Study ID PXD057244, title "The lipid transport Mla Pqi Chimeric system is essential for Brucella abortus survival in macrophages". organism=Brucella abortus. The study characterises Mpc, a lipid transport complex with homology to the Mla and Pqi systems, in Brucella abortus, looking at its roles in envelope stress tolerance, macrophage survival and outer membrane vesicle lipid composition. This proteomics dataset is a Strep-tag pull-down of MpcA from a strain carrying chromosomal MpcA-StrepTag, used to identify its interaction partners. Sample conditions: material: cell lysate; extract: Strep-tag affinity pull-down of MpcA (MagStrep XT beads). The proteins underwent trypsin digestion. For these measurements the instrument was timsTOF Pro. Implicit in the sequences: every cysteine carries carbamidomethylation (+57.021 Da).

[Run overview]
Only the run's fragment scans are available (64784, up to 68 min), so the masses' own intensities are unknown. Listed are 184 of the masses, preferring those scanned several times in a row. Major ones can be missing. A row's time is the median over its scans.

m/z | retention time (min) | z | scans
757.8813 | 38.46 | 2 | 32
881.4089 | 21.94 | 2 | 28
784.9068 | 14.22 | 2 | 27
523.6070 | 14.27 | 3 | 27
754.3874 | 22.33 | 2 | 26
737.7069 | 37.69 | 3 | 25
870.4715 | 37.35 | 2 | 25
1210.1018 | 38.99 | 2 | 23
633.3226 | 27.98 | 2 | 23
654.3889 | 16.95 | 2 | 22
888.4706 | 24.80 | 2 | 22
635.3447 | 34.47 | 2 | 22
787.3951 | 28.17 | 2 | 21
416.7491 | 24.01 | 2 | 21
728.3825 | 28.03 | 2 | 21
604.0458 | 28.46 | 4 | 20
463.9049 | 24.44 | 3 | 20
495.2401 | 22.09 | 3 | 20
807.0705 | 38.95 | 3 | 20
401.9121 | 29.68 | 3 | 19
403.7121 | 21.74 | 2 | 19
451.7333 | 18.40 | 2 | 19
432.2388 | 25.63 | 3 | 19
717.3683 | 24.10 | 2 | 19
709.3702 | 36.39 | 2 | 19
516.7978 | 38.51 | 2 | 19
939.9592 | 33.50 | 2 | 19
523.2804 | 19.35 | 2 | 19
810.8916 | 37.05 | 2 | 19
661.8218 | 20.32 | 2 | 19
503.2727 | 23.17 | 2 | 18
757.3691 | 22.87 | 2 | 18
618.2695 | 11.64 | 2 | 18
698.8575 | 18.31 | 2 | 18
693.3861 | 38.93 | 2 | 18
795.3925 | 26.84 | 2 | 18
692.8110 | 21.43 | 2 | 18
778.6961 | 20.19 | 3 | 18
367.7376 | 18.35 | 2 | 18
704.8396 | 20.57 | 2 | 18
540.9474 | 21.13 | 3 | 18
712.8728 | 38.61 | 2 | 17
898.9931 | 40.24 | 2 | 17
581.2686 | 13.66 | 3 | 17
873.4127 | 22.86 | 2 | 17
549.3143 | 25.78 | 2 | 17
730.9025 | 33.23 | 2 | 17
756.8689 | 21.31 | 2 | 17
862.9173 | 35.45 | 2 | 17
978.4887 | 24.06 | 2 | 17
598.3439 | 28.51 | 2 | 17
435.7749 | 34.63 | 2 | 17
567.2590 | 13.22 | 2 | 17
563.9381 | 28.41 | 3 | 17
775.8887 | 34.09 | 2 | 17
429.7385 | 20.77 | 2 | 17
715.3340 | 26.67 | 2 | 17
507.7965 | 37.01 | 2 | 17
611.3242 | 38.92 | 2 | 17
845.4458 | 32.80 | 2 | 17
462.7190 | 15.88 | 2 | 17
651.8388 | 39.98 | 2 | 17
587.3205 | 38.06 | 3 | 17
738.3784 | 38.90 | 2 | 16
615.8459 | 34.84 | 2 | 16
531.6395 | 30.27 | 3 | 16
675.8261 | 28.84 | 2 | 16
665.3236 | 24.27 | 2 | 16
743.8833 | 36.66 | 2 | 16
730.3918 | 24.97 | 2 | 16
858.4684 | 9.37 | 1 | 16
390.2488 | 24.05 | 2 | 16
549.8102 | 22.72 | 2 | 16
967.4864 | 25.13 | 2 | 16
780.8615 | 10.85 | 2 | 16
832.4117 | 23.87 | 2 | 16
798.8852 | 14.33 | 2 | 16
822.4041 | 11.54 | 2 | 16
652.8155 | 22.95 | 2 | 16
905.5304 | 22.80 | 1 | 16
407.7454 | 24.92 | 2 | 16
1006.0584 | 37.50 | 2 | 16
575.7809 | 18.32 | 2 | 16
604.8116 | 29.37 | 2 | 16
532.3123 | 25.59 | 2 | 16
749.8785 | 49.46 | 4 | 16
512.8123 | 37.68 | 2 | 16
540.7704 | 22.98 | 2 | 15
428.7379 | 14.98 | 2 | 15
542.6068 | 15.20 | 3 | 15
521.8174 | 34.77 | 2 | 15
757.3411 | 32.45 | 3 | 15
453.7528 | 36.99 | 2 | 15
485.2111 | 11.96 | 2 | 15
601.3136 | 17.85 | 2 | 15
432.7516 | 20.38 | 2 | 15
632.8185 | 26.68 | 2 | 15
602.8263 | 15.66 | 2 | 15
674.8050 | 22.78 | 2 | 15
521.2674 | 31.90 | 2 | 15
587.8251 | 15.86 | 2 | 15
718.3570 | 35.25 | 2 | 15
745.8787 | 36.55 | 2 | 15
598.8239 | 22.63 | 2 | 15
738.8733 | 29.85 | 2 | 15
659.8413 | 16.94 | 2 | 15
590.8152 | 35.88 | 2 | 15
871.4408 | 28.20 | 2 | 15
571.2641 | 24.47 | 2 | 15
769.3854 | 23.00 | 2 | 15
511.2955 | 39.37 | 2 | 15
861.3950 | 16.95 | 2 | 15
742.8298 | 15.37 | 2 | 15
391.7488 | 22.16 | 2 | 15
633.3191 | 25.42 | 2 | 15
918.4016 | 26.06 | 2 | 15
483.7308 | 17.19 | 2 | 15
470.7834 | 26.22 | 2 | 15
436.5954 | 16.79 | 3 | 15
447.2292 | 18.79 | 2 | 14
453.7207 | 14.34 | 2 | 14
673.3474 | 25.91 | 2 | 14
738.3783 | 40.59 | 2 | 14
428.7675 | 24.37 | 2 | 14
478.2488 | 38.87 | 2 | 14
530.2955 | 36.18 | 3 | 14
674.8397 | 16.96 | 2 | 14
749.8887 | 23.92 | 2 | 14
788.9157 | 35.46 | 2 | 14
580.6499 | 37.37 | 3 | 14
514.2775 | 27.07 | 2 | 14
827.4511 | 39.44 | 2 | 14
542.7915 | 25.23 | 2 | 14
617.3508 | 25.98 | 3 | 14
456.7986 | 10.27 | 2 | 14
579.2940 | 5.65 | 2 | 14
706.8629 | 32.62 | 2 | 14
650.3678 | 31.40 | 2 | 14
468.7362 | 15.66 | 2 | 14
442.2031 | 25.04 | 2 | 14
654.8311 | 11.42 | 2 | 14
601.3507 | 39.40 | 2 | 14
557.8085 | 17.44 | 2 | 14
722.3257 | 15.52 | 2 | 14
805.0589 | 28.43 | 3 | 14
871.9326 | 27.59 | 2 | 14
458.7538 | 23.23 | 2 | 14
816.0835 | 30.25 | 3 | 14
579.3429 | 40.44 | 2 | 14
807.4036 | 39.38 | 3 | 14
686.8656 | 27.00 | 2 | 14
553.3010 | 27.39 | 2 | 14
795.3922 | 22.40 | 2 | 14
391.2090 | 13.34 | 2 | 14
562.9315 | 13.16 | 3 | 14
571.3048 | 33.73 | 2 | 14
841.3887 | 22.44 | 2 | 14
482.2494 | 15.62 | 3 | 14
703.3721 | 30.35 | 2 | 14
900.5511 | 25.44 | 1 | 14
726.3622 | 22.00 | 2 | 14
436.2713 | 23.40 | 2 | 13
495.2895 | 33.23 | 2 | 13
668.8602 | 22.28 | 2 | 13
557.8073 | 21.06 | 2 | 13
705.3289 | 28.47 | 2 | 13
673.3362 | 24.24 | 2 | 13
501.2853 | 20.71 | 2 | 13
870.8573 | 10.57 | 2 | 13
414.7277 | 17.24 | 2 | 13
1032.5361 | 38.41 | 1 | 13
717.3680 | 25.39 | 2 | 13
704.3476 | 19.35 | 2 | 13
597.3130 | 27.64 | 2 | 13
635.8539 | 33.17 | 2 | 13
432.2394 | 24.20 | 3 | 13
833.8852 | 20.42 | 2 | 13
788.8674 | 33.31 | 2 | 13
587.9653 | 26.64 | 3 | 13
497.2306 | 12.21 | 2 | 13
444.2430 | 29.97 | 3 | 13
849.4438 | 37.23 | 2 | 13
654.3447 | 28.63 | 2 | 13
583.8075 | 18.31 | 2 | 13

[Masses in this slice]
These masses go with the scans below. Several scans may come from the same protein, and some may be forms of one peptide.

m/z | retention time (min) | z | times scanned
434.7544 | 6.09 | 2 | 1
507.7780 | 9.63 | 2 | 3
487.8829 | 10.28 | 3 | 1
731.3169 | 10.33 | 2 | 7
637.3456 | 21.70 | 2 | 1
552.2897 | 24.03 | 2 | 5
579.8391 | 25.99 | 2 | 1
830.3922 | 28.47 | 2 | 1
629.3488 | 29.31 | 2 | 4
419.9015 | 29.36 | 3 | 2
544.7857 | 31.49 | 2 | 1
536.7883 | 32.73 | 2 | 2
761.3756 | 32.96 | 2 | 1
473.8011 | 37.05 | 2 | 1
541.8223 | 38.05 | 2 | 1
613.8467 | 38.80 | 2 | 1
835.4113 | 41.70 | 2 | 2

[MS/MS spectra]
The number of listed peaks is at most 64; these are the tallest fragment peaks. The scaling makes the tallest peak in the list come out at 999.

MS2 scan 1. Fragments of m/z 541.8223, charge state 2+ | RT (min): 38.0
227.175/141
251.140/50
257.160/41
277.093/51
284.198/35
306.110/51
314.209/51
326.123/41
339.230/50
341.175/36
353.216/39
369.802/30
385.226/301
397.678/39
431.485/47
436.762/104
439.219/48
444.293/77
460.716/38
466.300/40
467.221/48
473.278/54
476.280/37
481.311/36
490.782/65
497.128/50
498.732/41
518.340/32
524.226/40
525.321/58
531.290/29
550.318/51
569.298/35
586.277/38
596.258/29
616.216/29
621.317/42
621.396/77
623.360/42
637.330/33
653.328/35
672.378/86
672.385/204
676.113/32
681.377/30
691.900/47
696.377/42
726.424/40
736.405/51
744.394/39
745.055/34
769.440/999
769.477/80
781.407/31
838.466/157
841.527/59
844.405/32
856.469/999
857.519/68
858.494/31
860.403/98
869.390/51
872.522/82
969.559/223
Assignment: ILSPMPGLVR
Conf.: 99%
Source protein: Biotin carboxylase (BruAb1_0018, Q57FZ4)
Fragment matches: 444.293 y4 | 672.385 y6 | 769.440 y7 | 385.226 y7²⁺ | 856.469 y8 | 969.559 y9 | 227.175 b2 | 314.209 b3 | 696.377 b7 | 257.160 y2-NH3 | 838.466 y8-H2O | 476.280 y9-H2O²⁺

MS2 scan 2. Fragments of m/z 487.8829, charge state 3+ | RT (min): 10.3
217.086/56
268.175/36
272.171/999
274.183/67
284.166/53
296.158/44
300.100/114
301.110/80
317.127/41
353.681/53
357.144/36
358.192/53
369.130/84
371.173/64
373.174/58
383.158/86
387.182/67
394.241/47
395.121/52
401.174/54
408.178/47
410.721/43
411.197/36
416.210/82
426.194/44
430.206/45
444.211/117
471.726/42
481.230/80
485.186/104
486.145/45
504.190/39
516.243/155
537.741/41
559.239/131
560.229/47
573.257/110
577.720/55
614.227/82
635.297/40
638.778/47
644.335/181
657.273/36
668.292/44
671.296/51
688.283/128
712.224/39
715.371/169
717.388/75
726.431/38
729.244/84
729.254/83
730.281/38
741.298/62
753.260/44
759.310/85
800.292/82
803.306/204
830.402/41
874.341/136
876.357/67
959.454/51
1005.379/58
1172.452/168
Assignment: QGMADEDAKEDPR
Conf.: 99%
Source protein: Sec-independent protein translocase protein TatA (tatA, Q57DM5)
Fragment matches: 272.171 y2 | 516.243 y4 | 644.335 y5 | 715.371 y6 | 358.192 y6²⁺ | 830.402 y7 | 959.454 y8 | 537.741 y9²⁺ | 573.257 y10²⁺ | 638.778 y11²⁺ | 317.127 b3 | 300.100 b3-NH3 | 485.186 b5-H2O | 614.227 b6-H2O | 729.254 b7-H2O | 800.292 b8-H2O | 1172.452 b11-H2O | 373.174 internal-KED | 444.211 internal-EDAK

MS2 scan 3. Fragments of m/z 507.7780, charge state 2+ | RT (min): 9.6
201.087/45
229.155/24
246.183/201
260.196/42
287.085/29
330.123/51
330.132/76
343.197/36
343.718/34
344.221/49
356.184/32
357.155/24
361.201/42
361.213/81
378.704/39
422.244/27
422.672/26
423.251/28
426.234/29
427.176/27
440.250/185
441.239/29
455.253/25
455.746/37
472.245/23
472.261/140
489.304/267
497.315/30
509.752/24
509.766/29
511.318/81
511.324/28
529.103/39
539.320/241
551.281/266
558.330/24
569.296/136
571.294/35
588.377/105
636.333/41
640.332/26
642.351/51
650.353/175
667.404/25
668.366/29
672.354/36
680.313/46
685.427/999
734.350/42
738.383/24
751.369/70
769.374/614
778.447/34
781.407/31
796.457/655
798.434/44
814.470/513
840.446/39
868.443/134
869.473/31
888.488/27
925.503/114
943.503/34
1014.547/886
Assignment: AEEPVKDVK
Conf.: 99%
Source protein: Sec-independent protein translocase protein TatA (tatA, Q57DM5)
Fragment matches: 246.183 y2 | 361.213 y3 | 489.304 y4 | 588.377 y5 | 685.427 y6 | 814.470 y7 | 943.503 y8 | 472.261 y8²⁺ | 201.087 b2 | 330.132 b3 | 769.374 b7 | 868.443 b8 | 229.155 y2-NH3 | 343.197 y3-H2O | 796.457 y7-H2O | 925.503 y8-H2O | 636.333 b6-H2O | 751.369 b7-H2O | 840.446 a8 | 1014.547 p | 440.250 internal-PVKD | 539.320 internal-PVKDV

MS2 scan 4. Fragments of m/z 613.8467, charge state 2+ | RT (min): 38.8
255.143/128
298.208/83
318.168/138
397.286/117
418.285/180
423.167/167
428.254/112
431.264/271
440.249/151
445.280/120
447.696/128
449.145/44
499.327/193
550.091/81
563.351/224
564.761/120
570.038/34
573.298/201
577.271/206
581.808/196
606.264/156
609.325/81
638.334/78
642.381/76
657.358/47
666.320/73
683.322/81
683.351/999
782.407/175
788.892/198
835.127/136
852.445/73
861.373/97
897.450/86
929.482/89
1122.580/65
Assignment: LALFVPPENAR
Conf.: 90%
Source protein: Biotin carboxylase (BruAb1_0018, Q57FZ4)
Fragment matches: 683.351 y6 | 782.407 y7 | 929.482 y8 | 298.208 b3 | 445.280 b4 | 666.320 y6-NH3 | 431.264 internal-ALFV

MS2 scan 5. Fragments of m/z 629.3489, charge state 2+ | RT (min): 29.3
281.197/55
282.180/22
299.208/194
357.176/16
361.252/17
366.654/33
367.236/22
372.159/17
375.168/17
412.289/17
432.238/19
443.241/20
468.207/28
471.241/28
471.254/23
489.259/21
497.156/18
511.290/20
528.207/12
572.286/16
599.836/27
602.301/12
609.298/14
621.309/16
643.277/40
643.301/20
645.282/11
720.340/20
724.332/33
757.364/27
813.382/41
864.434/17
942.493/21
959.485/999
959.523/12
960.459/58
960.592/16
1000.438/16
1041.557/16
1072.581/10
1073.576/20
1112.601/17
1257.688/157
Assignment: GKIPELMGDVAK
Conf.: 90%
Source protein: Sec-independent protein translocase protein TatA (tatA, Q57DM5)
Fragment matches: 432.238 y4 | 489.259 y5 | 959.485 y9 | 1072.581 y10 | 299.208 b3 | 471.241 b9²⁺ | 471.254 y5-H2O | 602.301 y6-H2O | 281.197 b3-H2O | 282.180 b3-NH3 | 1257.688 p | 643.277 internal-PELMGD

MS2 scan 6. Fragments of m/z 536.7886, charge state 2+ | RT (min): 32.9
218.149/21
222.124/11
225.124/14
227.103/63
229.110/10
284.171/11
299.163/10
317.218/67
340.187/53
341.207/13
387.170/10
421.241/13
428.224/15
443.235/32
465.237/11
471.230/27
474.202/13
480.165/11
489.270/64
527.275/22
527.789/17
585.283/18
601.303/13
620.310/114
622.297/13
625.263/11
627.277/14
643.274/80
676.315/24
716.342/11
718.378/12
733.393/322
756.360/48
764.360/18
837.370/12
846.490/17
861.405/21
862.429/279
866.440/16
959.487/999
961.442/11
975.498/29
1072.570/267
Assignment: IPELMGDVAK
Conf.: 99%
Source protein: Sec-independent protein translocase protein TatA (tatA, Q57DM5)
Fragment matches: 218.149 y2 | 317.218 y3 | 489.270 y5 | 620.310 y6 | 733.393 y7 | 862.429 y8 | 959.487 y9 | 340.187 b3 | 756.360 b7 | 527.789 p-H2O²⁺ | 1072.570 p | 227.103 internal-PE | 471.230 internal-PELM | 643.274 internal-PELMGD

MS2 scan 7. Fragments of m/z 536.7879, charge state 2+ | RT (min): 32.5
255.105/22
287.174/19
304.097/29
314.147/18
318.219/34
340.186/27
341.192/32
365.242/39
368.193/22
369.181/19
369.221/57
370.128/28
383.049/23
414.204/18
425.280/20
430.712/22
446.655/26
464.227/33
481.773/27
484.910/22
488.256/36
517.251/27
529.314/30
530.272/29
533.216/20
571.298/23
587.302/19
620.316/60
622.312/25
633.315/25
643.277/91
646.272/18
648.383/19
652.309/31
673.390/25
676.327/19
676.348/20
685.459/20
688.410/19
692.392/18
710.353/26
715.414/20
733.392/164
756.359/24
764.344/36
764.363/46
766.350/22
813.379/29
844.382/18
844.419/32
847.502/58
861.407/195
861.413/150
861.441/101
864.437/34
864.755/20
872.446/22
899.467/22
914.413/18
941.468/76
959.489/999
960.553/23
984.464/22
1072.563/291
Same precursor as scan 6 and at about the same time. The peaks in common include that scan's b3, b7, y7 and y9.
Assignment: IPELMGDVAK
Conf.: 90%
Source protein: Sec-independent protein translocase protein TatA (tatA, Q57DM5)
Fragment matches: 733.392 y7 | 959.489 y9 | 340.186 b3 | 756.359 b7 | 844.419 y8-H2O | 941.468 y9-H2O | 304.097 internal-MGD | 643.277 internal-PELMGD

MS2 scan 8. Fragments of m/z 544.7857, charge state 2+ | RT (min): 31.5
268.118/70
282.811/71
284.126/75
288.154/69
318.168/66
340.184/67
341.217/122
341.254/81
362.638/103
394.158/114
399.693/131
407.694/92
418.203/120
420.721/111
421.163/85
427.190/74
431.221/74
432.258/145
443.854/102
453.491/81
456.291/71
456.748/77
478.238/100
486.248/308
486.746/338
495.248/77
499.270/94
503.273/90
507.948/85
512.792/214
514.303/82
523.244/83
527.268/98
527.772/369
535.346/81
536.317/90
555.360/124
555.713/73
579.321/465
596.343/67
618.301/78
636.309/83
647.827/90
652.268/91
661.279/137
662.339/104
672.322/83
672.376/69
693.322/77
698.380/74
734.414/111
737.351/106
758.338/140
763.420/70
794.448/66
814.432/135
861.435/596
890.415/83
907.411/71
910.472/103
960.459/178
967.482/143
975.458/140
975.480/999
Compared with scan 6, the neutral mass is about 15.99 Da heavier. The peaks in common include that scan's b3. Shifted by that mass: that scan's y6 to 636.309, y9 to 975.480.
Assignment: IPELM(+15.99)GDVAK
Conf.: 85%
Other contenders: other, 15%
Source protein: Sec-independent protein translocase protein TatA (tatA, Q57DM5)
Fragment matches: 636.309 y6 | 975.480 y9 | 340.184 b3 | 618.301 y6-H2O | 814.432 y8-CH4SO

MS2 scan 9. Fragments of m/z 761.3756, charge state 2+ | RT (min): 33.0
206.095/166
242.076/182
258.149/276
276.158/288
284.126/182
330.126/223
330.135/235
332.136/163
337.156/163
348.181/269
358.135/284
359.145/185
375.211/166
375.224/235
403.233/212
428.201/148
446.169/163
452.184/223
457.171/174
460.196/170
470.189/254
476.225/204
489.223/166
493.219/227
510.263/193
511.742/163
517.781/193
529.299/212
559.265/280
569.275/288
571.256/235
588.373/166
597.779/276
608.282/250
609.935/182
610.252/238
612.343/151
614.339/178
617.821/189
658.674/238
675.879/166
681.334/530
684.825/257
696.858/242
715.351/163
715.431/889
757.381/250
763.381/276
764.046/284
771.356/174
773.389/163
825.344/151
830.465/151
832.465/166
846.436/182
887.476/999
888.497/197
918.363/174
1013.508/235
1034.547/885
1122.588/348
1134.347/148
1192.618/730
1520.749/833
Assignment: EAEASFGDGAVLVEK
Conf.: 99%
Source protein: Biotin carboxylase (BruAb1_0018, Q57FZ4)
Fragment matches: 276.158 y2 | 375.224 y3 | 715.431 y7 | 830.465 y8 | 887.476 y9 | 1034.547 y10 | 517.781 y10²⁺ | 1192.618 y12 | 696.858 y14²⁺ | 330.126 b3 | 258.149 y2-H2O | 470.189 b5-H2O

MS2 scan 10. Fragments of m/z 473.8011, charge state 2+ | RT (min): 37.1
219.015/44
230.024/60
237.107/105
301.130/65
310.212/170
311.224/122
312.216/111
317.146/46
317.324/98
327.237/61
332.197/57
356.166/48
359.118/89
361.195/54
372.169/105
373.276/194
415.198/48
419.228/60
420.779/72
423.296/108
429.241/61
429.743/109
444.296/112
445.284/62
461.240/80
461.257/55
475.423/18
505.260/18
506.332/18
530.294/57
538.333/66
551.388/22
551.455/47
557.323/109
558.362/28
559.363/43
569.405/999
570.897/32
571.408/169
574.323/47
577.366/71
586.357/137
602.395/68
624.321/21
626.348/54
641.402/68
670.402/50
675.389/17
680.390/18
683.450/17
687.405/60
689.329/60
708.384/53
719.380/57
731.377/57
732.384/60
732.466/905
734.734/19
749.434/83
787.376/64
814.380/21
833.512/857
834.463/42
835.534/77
Assignment: ITYPVLIK
Conf.: 98%
Source protein: Biotin carboxylase (BruAb1_0018, Q57FZ4)
Fragment matches: 373.276 y3 | 569.405 y5 | 732.466 y6 | 833.512 y7 | 574.323 b5 | 687.405 b6 | 310.212 internal-PVL | 423.296 internal-PVLI | 461.240 internal-TYPV

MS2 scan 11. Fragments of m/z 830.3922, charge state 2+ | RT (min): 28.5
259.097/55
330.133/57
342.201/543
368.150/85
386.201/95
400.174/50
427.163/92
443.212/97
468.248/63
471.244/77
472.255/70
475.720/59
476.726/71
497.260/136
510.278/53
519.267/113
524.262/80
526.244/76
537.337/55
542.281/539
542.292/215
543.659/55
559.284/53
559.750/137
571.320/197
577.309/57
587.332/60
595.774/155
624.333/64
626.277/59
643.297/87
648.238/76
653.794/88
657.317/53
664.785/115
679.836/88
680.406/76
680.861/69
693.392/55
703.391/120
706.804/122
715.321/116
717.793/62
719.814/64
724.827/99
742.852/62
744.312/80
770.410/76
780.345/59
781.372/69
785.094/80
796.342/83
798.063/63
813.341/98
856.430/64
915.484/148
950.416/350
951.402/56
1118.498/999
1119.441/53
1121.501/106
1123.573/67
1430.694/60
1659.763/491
Assignment: VIEEAPAPGMTEEMR
Conf.: 90%
Source protein: Biotin carboxylase (BruAb1_0018, Q57FZ4)
Fragment matches: 796.342 y6 | 950.416 y8 | 1118.498 y10 | 559.750 y10²⁺ | 342.201 b3 | 471.244 b4 | 542.281 b5 | 524.262 b5-H2O | 1659.763 p | 443.212 internal-IEEA

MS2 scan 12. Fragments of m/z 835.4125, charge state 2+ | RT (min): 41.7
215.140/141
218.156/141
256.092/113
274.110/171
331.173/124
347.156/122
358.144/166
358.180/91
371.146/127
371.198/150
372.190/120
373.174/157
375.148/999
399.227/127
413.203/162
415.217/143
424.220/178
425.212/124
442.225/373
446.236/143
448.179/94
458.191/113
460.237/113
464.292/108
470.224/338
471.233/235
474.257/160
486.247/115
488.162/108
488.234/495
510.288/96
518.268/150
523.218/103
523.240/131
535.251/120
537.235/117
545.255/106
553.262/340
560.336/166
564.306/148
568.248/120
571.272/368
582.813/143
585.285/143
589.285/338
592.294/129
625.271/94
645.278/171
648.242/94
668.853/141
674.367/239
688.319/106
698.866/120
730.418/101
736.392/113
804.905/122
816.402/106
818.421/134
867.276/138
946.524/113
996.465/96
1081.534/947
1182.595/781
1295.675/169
Assignment: TGDTITPFYDPMIAK
Conf.: 90%
Source protein: Biotin carboxylase (BruAb1_0018, Q57FZ4)
Fragment matches: 674.367 y6 | 1081.534 y9 | 1182.595 y10 | 1295.675 y11 | 698.866 y12²⁺ | 375.148 b4 | 488.234 b5 | 589.285 b6 | 996.465 b9 | 256.092 b3-H2O | 470.224 b5-H2O | 571.272 b6-H2O | 347.156 a4 | 215.140 internal-TI | 523.218 internal-PFYD

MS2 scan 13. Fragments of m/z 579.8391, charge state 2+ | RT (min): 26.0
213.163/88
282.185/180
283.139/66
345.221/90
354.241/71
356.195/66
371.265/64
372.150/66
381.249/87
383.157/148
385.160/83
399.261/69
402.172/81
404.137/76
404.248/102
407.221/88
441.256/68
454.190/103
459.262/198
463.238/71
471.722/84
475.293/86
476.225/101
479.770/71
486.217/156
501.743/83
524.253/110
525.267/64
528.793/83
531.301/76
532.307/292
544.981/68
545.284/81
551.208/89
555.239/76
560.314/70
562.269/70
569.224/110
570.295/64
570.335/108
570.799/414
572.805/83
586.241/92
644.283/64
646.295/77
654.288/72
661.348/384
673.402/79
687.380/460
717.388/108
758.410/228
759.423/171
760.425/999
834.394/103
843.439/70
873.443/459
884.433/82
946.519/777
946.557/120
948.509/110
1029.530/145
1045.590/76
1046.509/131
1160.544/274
Assignment: LVSVVEGASVAK
Conf.: 99%
Source protein: Biotin carboxylase (BruAb1_0018, Q57FZ4)
Fragment matches: 404.248 y4 | 475.293 y5 | 532.307 y6 | 661.348 y7 | 760.425 y8 | 946.519 y10 | 1045.590 y11 | 213.163 b2 | 399.261 b4 | 282.185 b3-H2O | 381.249 b4-H2O | 371.265 a4

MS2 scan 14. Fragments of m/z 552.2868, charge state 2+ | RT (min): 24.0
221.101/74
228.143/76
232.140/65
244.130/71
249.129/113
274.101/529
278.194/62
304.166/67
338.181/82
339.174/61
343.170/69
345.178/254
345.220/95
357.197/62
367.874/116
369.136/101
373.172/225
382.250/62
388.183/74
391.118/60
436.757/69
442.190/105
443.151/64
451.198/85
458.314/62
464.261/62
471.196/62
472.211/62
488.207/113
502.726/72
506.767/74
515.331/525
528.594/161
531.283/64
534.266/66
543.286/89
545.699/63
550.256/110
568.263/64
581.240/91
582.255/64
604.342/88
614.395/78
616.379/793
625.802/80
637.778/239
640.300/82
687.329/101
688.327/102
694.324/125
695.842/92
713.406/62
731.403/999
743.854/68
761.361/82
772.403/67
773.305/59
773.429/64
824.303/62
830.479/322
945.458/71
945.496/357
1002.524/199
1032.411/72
Assignment: TGDVDTGLIGR
Conf.: 99%
Source protein: Biotin carboxylase (BruAb1_0018, Q57FZ4)
Fragment matches: 232.140 y2 | 345.220 y3 | 458.314 y4 | 515.331 y5 | 616.379 y6 | 731.403 y7 | 830.479 y8 | 945.496 y9 | 1002.524 y10 | 274.101 b3 | 373.172 b4 | 488.207 b5 | 713.406 y7-H2O | 357.197 y7-H2O²⁺ | 345.178 a4 | 543.286 p-H2O²⁺

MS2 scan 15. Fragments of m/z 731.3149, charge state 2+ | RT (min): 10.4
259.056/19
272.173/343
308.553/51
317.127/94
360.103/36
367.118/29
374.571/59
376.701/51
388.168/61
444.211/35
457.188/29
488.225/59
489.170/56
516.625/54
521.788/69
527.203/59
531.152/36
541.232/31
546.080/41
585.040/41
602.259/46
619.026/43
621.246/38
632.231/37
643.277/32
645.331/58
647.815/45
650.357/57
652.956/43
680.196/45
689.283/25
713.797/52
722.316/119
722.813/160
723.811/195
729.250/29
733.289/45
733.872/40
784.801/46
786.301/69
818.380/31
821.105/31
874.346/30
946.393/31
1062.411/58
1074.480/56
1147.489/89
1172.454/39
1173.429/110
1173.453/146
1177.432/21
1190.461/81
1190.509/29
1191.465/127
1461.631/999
Assignment: QGMADEDAKEDPR
Conf.: 90%
Source protein: Sec-independent protein translocase protein TatA (tatA, Q57DM5)
Fragment matches: 272.173 y2 | 1074.480 y9 | 317.127 b3 | 388.168 b4 | 632.231 b6 | 946.393 b9 | 1190.461 b11 | 729.250 b7-H2O | 1172.454 b11-H2O | 1173.429 b11-NH3 | 722.316 p-H2O²⁺ | 722.813 p-NH3²⁺ | 1461.631 p | 360.103 internal-DED | 444.211 internal-EDAK

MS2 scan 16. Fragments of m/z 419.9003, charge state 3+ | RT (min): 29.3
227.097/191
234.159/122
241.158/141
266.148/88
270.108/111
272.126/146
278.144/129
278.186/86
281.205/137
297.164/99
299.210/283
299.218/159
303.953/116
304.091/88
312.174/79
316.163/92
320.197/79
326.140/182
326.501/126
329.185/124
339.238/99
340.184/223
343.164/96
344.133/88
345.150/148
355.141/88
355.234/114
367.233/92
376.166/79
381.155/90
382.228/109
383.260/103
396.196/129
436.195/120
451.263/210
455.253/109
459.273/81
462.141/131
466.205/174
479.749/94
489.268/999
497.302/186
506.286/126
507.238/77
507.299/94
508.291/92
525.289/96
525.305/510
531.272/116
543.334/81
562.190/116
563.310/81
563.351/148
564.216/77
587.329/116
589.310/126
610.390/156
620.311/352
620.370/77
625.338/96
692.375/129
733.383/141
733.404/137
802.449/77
Compared with scan 6, this peptide measures about 185.12 Da heavier. Shared peaks include scan 6's y5 and y6. Moved by the same mass: scan 6's b3 to 525.305 (b5 here).
Assignment: GKIPELMGDVAK
Conf.: 90%
Source protein: Sec-independent protein translocase protein TatA (tatA, Q57DM5)
Fragment matches: 489.268 y5 | 620.311 y6 | 299.210 b3 | 525.305 b5 | 507.299 b5-H2O | 620.370 b6-H2O | 272.126 internal-GDV | 339.238 internal-KIP | 343.164 internal-GDVA

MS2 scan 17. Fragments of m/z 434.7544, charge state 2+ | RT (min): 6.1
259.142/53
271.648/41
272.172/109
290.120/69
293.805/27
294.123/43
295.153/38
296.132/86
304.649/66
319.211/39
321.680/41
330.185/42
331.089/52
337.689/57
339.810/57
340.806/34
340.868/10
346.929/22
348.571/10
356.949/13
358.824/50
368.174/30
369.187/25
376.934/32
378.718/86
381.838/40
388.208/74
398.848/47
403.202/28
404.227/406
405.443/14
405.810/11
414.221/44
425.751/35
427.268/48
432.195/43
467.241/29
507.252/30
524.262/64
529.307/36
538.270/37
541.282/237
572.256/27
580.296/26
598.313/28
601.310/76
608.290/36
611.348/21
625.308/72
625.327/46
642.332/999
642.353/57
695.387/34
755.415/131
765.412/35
Assignment: IITHGATR
Conf.: 99%
Source protein: Biotin carboxylase (BruAb1_0018, Q57FZ4)
Fragment matches: 404.227 y4 | 541.282 y5 | 642.332 y6 | 755.415 y7 | 259.142 y2-NH3 | 524.262 y5-NH3 | 625.308 y6-NH3 | 425.751 p-H2O²⁺

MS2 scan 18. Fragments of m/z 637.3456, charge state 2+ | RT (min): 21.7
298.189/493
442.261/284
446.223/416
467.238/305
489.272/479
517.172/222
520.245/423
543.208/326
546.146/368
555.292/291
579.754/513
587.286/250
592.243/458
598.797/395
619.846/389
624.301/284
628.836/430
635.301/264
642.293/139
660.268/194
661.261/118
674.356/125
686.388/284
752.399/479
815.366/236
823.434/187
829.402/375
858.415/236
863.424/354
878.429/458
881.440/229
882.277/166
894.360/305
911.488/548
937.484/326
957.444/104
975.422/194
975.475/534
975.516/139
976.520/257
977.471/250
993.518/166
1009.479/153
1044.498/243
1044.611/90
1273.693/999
Assignment: GKIPELM(+15.99)GDVAK
Conf.: 90%
Source protein: Sec-independent protein translocase protein TatA (tatA, Q57DM5)
Fragment matches: 489.272 y5 | 878.429 y8 | 975.475 y9 | 911.488 y9-CH4SO | 555.292 b11-H2O²⁺ | 628.836 p-NH3²⁺

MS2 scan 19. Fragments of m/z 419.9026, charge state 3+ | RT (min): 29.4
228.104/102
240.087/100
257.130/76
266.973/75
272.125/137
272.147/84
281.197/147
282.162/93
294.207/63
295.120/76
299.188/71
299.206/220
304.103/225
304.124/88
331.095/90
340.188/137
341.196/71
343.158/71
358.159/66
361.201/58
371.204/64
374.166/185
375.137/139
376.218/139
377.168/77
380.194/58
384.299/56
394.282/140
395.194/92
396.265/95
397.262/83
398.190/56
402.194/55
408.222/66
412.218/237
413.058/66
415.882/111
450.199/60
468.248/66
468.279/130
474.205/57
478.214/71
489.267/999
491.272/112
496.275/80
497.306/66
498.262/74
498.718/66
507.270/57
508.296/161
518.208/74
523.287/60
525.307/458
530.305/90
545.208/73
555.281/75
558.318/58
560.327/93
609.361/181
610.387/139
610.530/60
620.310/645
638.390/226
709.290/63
The same precursor as scan 16 and at about the same time. Recurring here: scan 16's b3, b5, y5 and y6.
Assignment: GKIPELMGDVAK
Conf.: 90%
Source protein: Sec-independent protein translocase protein TatA (tatA, Q57DM5)
Fragment matches: 489.267 y5 | 620.310 y6 | 299.206 b3 | 396.265 b4 | 525.307 b5 | 638.390 b6 | 281.197 b3-H2O | 376.218 b7-H2O²⁺ | 272.125 internal-GDV | 340.188 internal-IPE

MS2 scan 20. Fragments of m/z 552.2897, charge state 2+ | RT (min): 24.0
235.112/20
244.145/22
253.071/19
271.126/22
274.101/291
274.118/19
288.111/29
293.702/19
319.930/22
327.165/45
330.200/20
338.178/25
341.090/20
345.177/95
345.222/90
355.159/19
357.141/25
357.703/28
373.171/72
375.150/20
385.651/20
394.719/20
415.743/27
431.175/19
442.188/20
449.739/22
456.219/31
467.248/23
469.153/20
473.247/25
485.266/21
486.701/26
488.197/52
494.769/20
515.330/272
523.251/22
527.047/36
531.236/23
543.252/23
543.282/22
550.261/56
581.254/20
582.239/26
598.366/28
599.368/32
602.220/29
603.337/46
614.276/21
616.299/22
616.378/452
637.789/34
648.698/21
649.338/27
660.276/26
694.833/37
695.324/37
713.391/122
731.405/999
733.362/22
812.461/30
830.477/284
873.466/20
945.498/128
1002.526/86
Same precursor as scan 14 and at about the same time. Recurring here: that scan's b5, y3, y5, y6, y7, y8, y9 and y10.
Assignment: TGDVDTGLIGR
Conf.: 99%
Source protein: Biotin carboxylase (BruAb1_0018, Q57FZ4)
Fragment matches: 345.222 y3 | 515.330 y5 | 616.378 y6 | 731.405 y7 | 830.477 y8 | 415.743 y8²⁺ | 945.498 y9 | 473.247 y9²⁺ | 1002.526 y10 | 274.101 b3 | 373.171 b4 | 488.197 b5 | 598.366 y6-H2O | 713.391 y7-H2O | 812.461 y8-H2O | 355.159 b4-H2O | 345.177 a4 | 543.282 p-H2O²⁺ | 431.175 internal-DVDT

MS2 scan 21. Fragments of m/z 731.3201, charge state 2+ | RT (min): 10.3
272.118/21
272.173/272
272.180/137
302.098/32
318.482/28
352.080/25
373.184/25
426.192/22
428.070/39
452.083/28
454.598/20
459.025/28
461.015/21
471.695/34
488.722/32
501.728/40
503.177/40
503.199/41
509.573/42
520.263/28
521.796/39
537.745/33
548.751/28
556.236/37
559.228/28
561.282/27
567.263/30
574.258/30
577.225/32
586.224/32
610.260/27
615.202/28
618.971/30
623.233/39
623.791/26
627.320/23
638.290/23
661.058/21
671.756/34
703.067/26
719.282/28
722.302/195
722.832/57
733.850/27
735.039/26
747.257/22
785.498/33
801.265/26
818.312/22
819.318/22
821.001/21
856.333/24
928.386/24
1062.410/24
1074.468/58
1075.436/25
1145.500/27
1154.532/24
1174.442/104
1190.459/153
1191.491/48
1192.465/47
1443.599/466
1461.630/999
The same precursor as scan 15 and at about the same time. Shared peaks include scan 15's b11, y2 and y9.
Assignment: QGMADEDAKEDPR
Conf.: 99%
Source protein: Sec-independent protein translocase protein TatA (tatA, Q57DM5)
Fragment matches: 272.173 y2 | 1074.468 y9 | 537.745 y9²⁺ | 1145.500 y10 | 503.199 b5 | 747.257 b7 | 818.312 b8 | 1075.436 b10 | 1190.459 b11 | 627.320 y5-NH3 | 615.202 b6-NH3 | 801.265 b8-NH3 | 928.386 b9-H2O | 722.302 p-H2O²⁺ | 1461.630 p | 819.318 b8 13C

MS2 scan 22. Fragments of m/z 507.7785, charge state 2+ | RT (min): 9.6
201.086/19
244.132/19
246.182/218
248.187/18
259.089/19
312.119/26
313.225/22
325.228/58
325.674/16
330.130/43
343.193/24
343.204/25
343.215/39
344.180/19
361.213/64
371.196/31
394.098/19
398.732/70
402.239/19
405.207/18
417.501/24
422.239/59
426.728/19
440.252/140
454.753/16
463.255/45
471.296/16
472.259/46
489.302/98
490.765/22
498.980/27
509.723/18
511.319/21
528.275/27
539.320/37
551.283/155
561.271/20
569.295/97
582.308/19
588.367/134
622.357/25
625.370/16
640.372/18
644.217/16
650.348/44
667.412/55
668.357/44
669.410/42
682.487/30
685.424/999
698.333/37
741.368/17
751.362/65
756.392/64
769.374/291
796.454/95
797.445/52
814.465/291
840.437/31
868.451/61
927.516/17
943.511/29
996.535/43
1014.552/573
The same precursor as scan 3 and at about the same time. Recurring here: scan 3's y2, y3, y4, y5, y6, y7, y8 and y8²⁺.
Assignment: AEEPVKDVK
Conf.: 99%
Source protein: Sec-independent protein translocase protein TatA (tatA, Q57DM5)
Fragment matches: 246.182 y2 | 361.213 y3 | 489.302 y4 | 588.367 y5 | 685.424 y6 | 343.215 y6²⁺ | 814.465 y7 | 943.511 y8 | 472.259 y8²⁺ | 201.086 b2 | 330.130 b3 | 769.374 b7 | 868.451 b8 | 343.193 y3-H2O | 344.180 y3-NH3 | 471.296 y4-H2O | 667.412 y6-H2O | 796.454 y7-H2O | 797.445 y7-NH3 | 398.732 y7-H2O²⁺ | 463.255 y8-H2O²⁺ | 312.119 b3-H2O | 751.362 b7-H2O | 1014.552 p | 440.252 internal-PVKD | 539.320 internal-PVKDV

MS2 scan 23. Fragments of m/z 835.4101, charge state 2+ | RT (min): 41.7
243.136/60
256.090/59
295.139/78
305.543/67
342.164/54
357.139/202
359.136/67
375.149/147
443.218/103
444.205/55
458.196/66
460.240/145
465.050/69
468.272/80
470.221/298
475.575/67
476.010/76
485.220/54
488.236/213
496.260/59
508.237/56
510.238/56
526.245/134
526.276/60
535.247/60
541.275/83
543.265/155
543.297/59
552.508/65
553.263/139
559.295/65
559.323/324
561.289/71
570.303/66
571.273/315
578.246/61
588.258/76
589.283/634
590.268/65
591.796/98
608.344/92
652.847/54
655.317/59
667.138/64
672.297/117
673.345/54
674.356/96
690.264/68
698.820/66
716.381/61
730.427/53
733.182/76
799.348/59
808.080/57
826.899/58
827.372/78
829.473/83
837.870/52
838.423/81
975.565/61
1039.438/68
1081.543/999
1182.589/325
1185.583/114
Same precursor as scan 12 and at about the same time. Recurring here: scan 12's b4, b5, b6, y6, y9 and y10.
Assignment: TGDTITPFYDPMIAK
Conf.: 90%
Source protein: Biotin carboxylase (BruAb1_0018, Q57FZ4)
Fragment matches: 559.323 y5 | 674.356 y6 | 1081.543 y9 | 541.275 y9²⁺ | 1182.589 y10 | 591.796 y10²⁺ | 375.149 b4 | 488.236 b5 | 589.283 b6 | 256.090 b3-H2O | 357.139 b4-H2O | 470.221 b5-H2O | 571.273 b6-H2O | 460.240 a5 | 561.289 a6 | 826.899 p-NH3²⁺

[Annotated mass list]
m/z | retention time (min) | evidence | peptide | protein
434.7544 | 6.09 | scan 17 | IITHGATR | Biotin carboxylase (Q57FZ4)
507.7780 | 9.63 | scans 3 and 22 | AEEPVKDVK | tatA
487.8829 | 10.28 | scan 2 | QGMADEDAKEDPR | tatA
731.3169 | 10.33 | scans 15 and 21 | QGMADEDAKEDPR | tatA
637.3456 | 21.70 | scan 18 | GKIPELM(+15.99)GDVAK | tatA
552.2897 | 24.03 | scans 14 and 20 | TGDVDTGLIGR | Biotin carboxylase (Q57FZ4)
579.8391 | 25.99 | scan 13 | LVSVVEGASVAK | Biotin carboxylase (Q57FZ4)
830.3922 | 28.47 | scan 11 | VIEEAPAPGMTEEMR | Biotin carboxylase (Q57FZ4)
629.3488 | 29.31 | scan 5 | GKIPELMGDVAK | tatA
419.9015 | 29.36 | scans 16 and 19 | GKIPELMGDVAK | tatA
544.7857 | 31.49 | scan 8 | IPELM(+15.99)GDVAK | tatA
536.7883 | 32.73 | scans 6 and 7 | IPELMGDVAK | tatA
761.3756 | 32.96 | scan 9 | EAEASFGDGAVLVEK | Biotin carboxylase (Q57FZ4)
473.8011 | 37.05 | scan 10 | ITYPVLIK | Biotin carboxylase (Q57FZ4)
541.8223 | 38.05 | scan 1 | ILSPMPGLVR | Biotin carboxylase (Q57FZ4)
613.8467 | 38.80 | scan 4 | LALFVPPENAR | Biotin carboxylase (Q57FZ4)
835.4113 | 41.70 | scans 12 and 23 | TGDTITPFYDPMIAK | Biotin carboxylase (Q57FZ4)

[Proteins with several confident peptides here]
- Scans 1, 4, 9, 10, 11, 12, 13, 14, 17, 20 and 23: 9 peptides of Biotin carboxylase (BruAb1_0018, Q57FZ4). These scans cover residues 169-176, 205-219, 256-270, 378-388, 395-417, 454-464 and 603-624 of its 673 residues.
- Scans 2, 3, 5, 6, 7, 8, 15, 16, 18, 19, 21 and 22: 4 peptides of Sec-independent protein translocase protein TatA (tatA, Q57DM5). These scans cover residues 23-34, 41-53 and 59-67 of its 72 residues.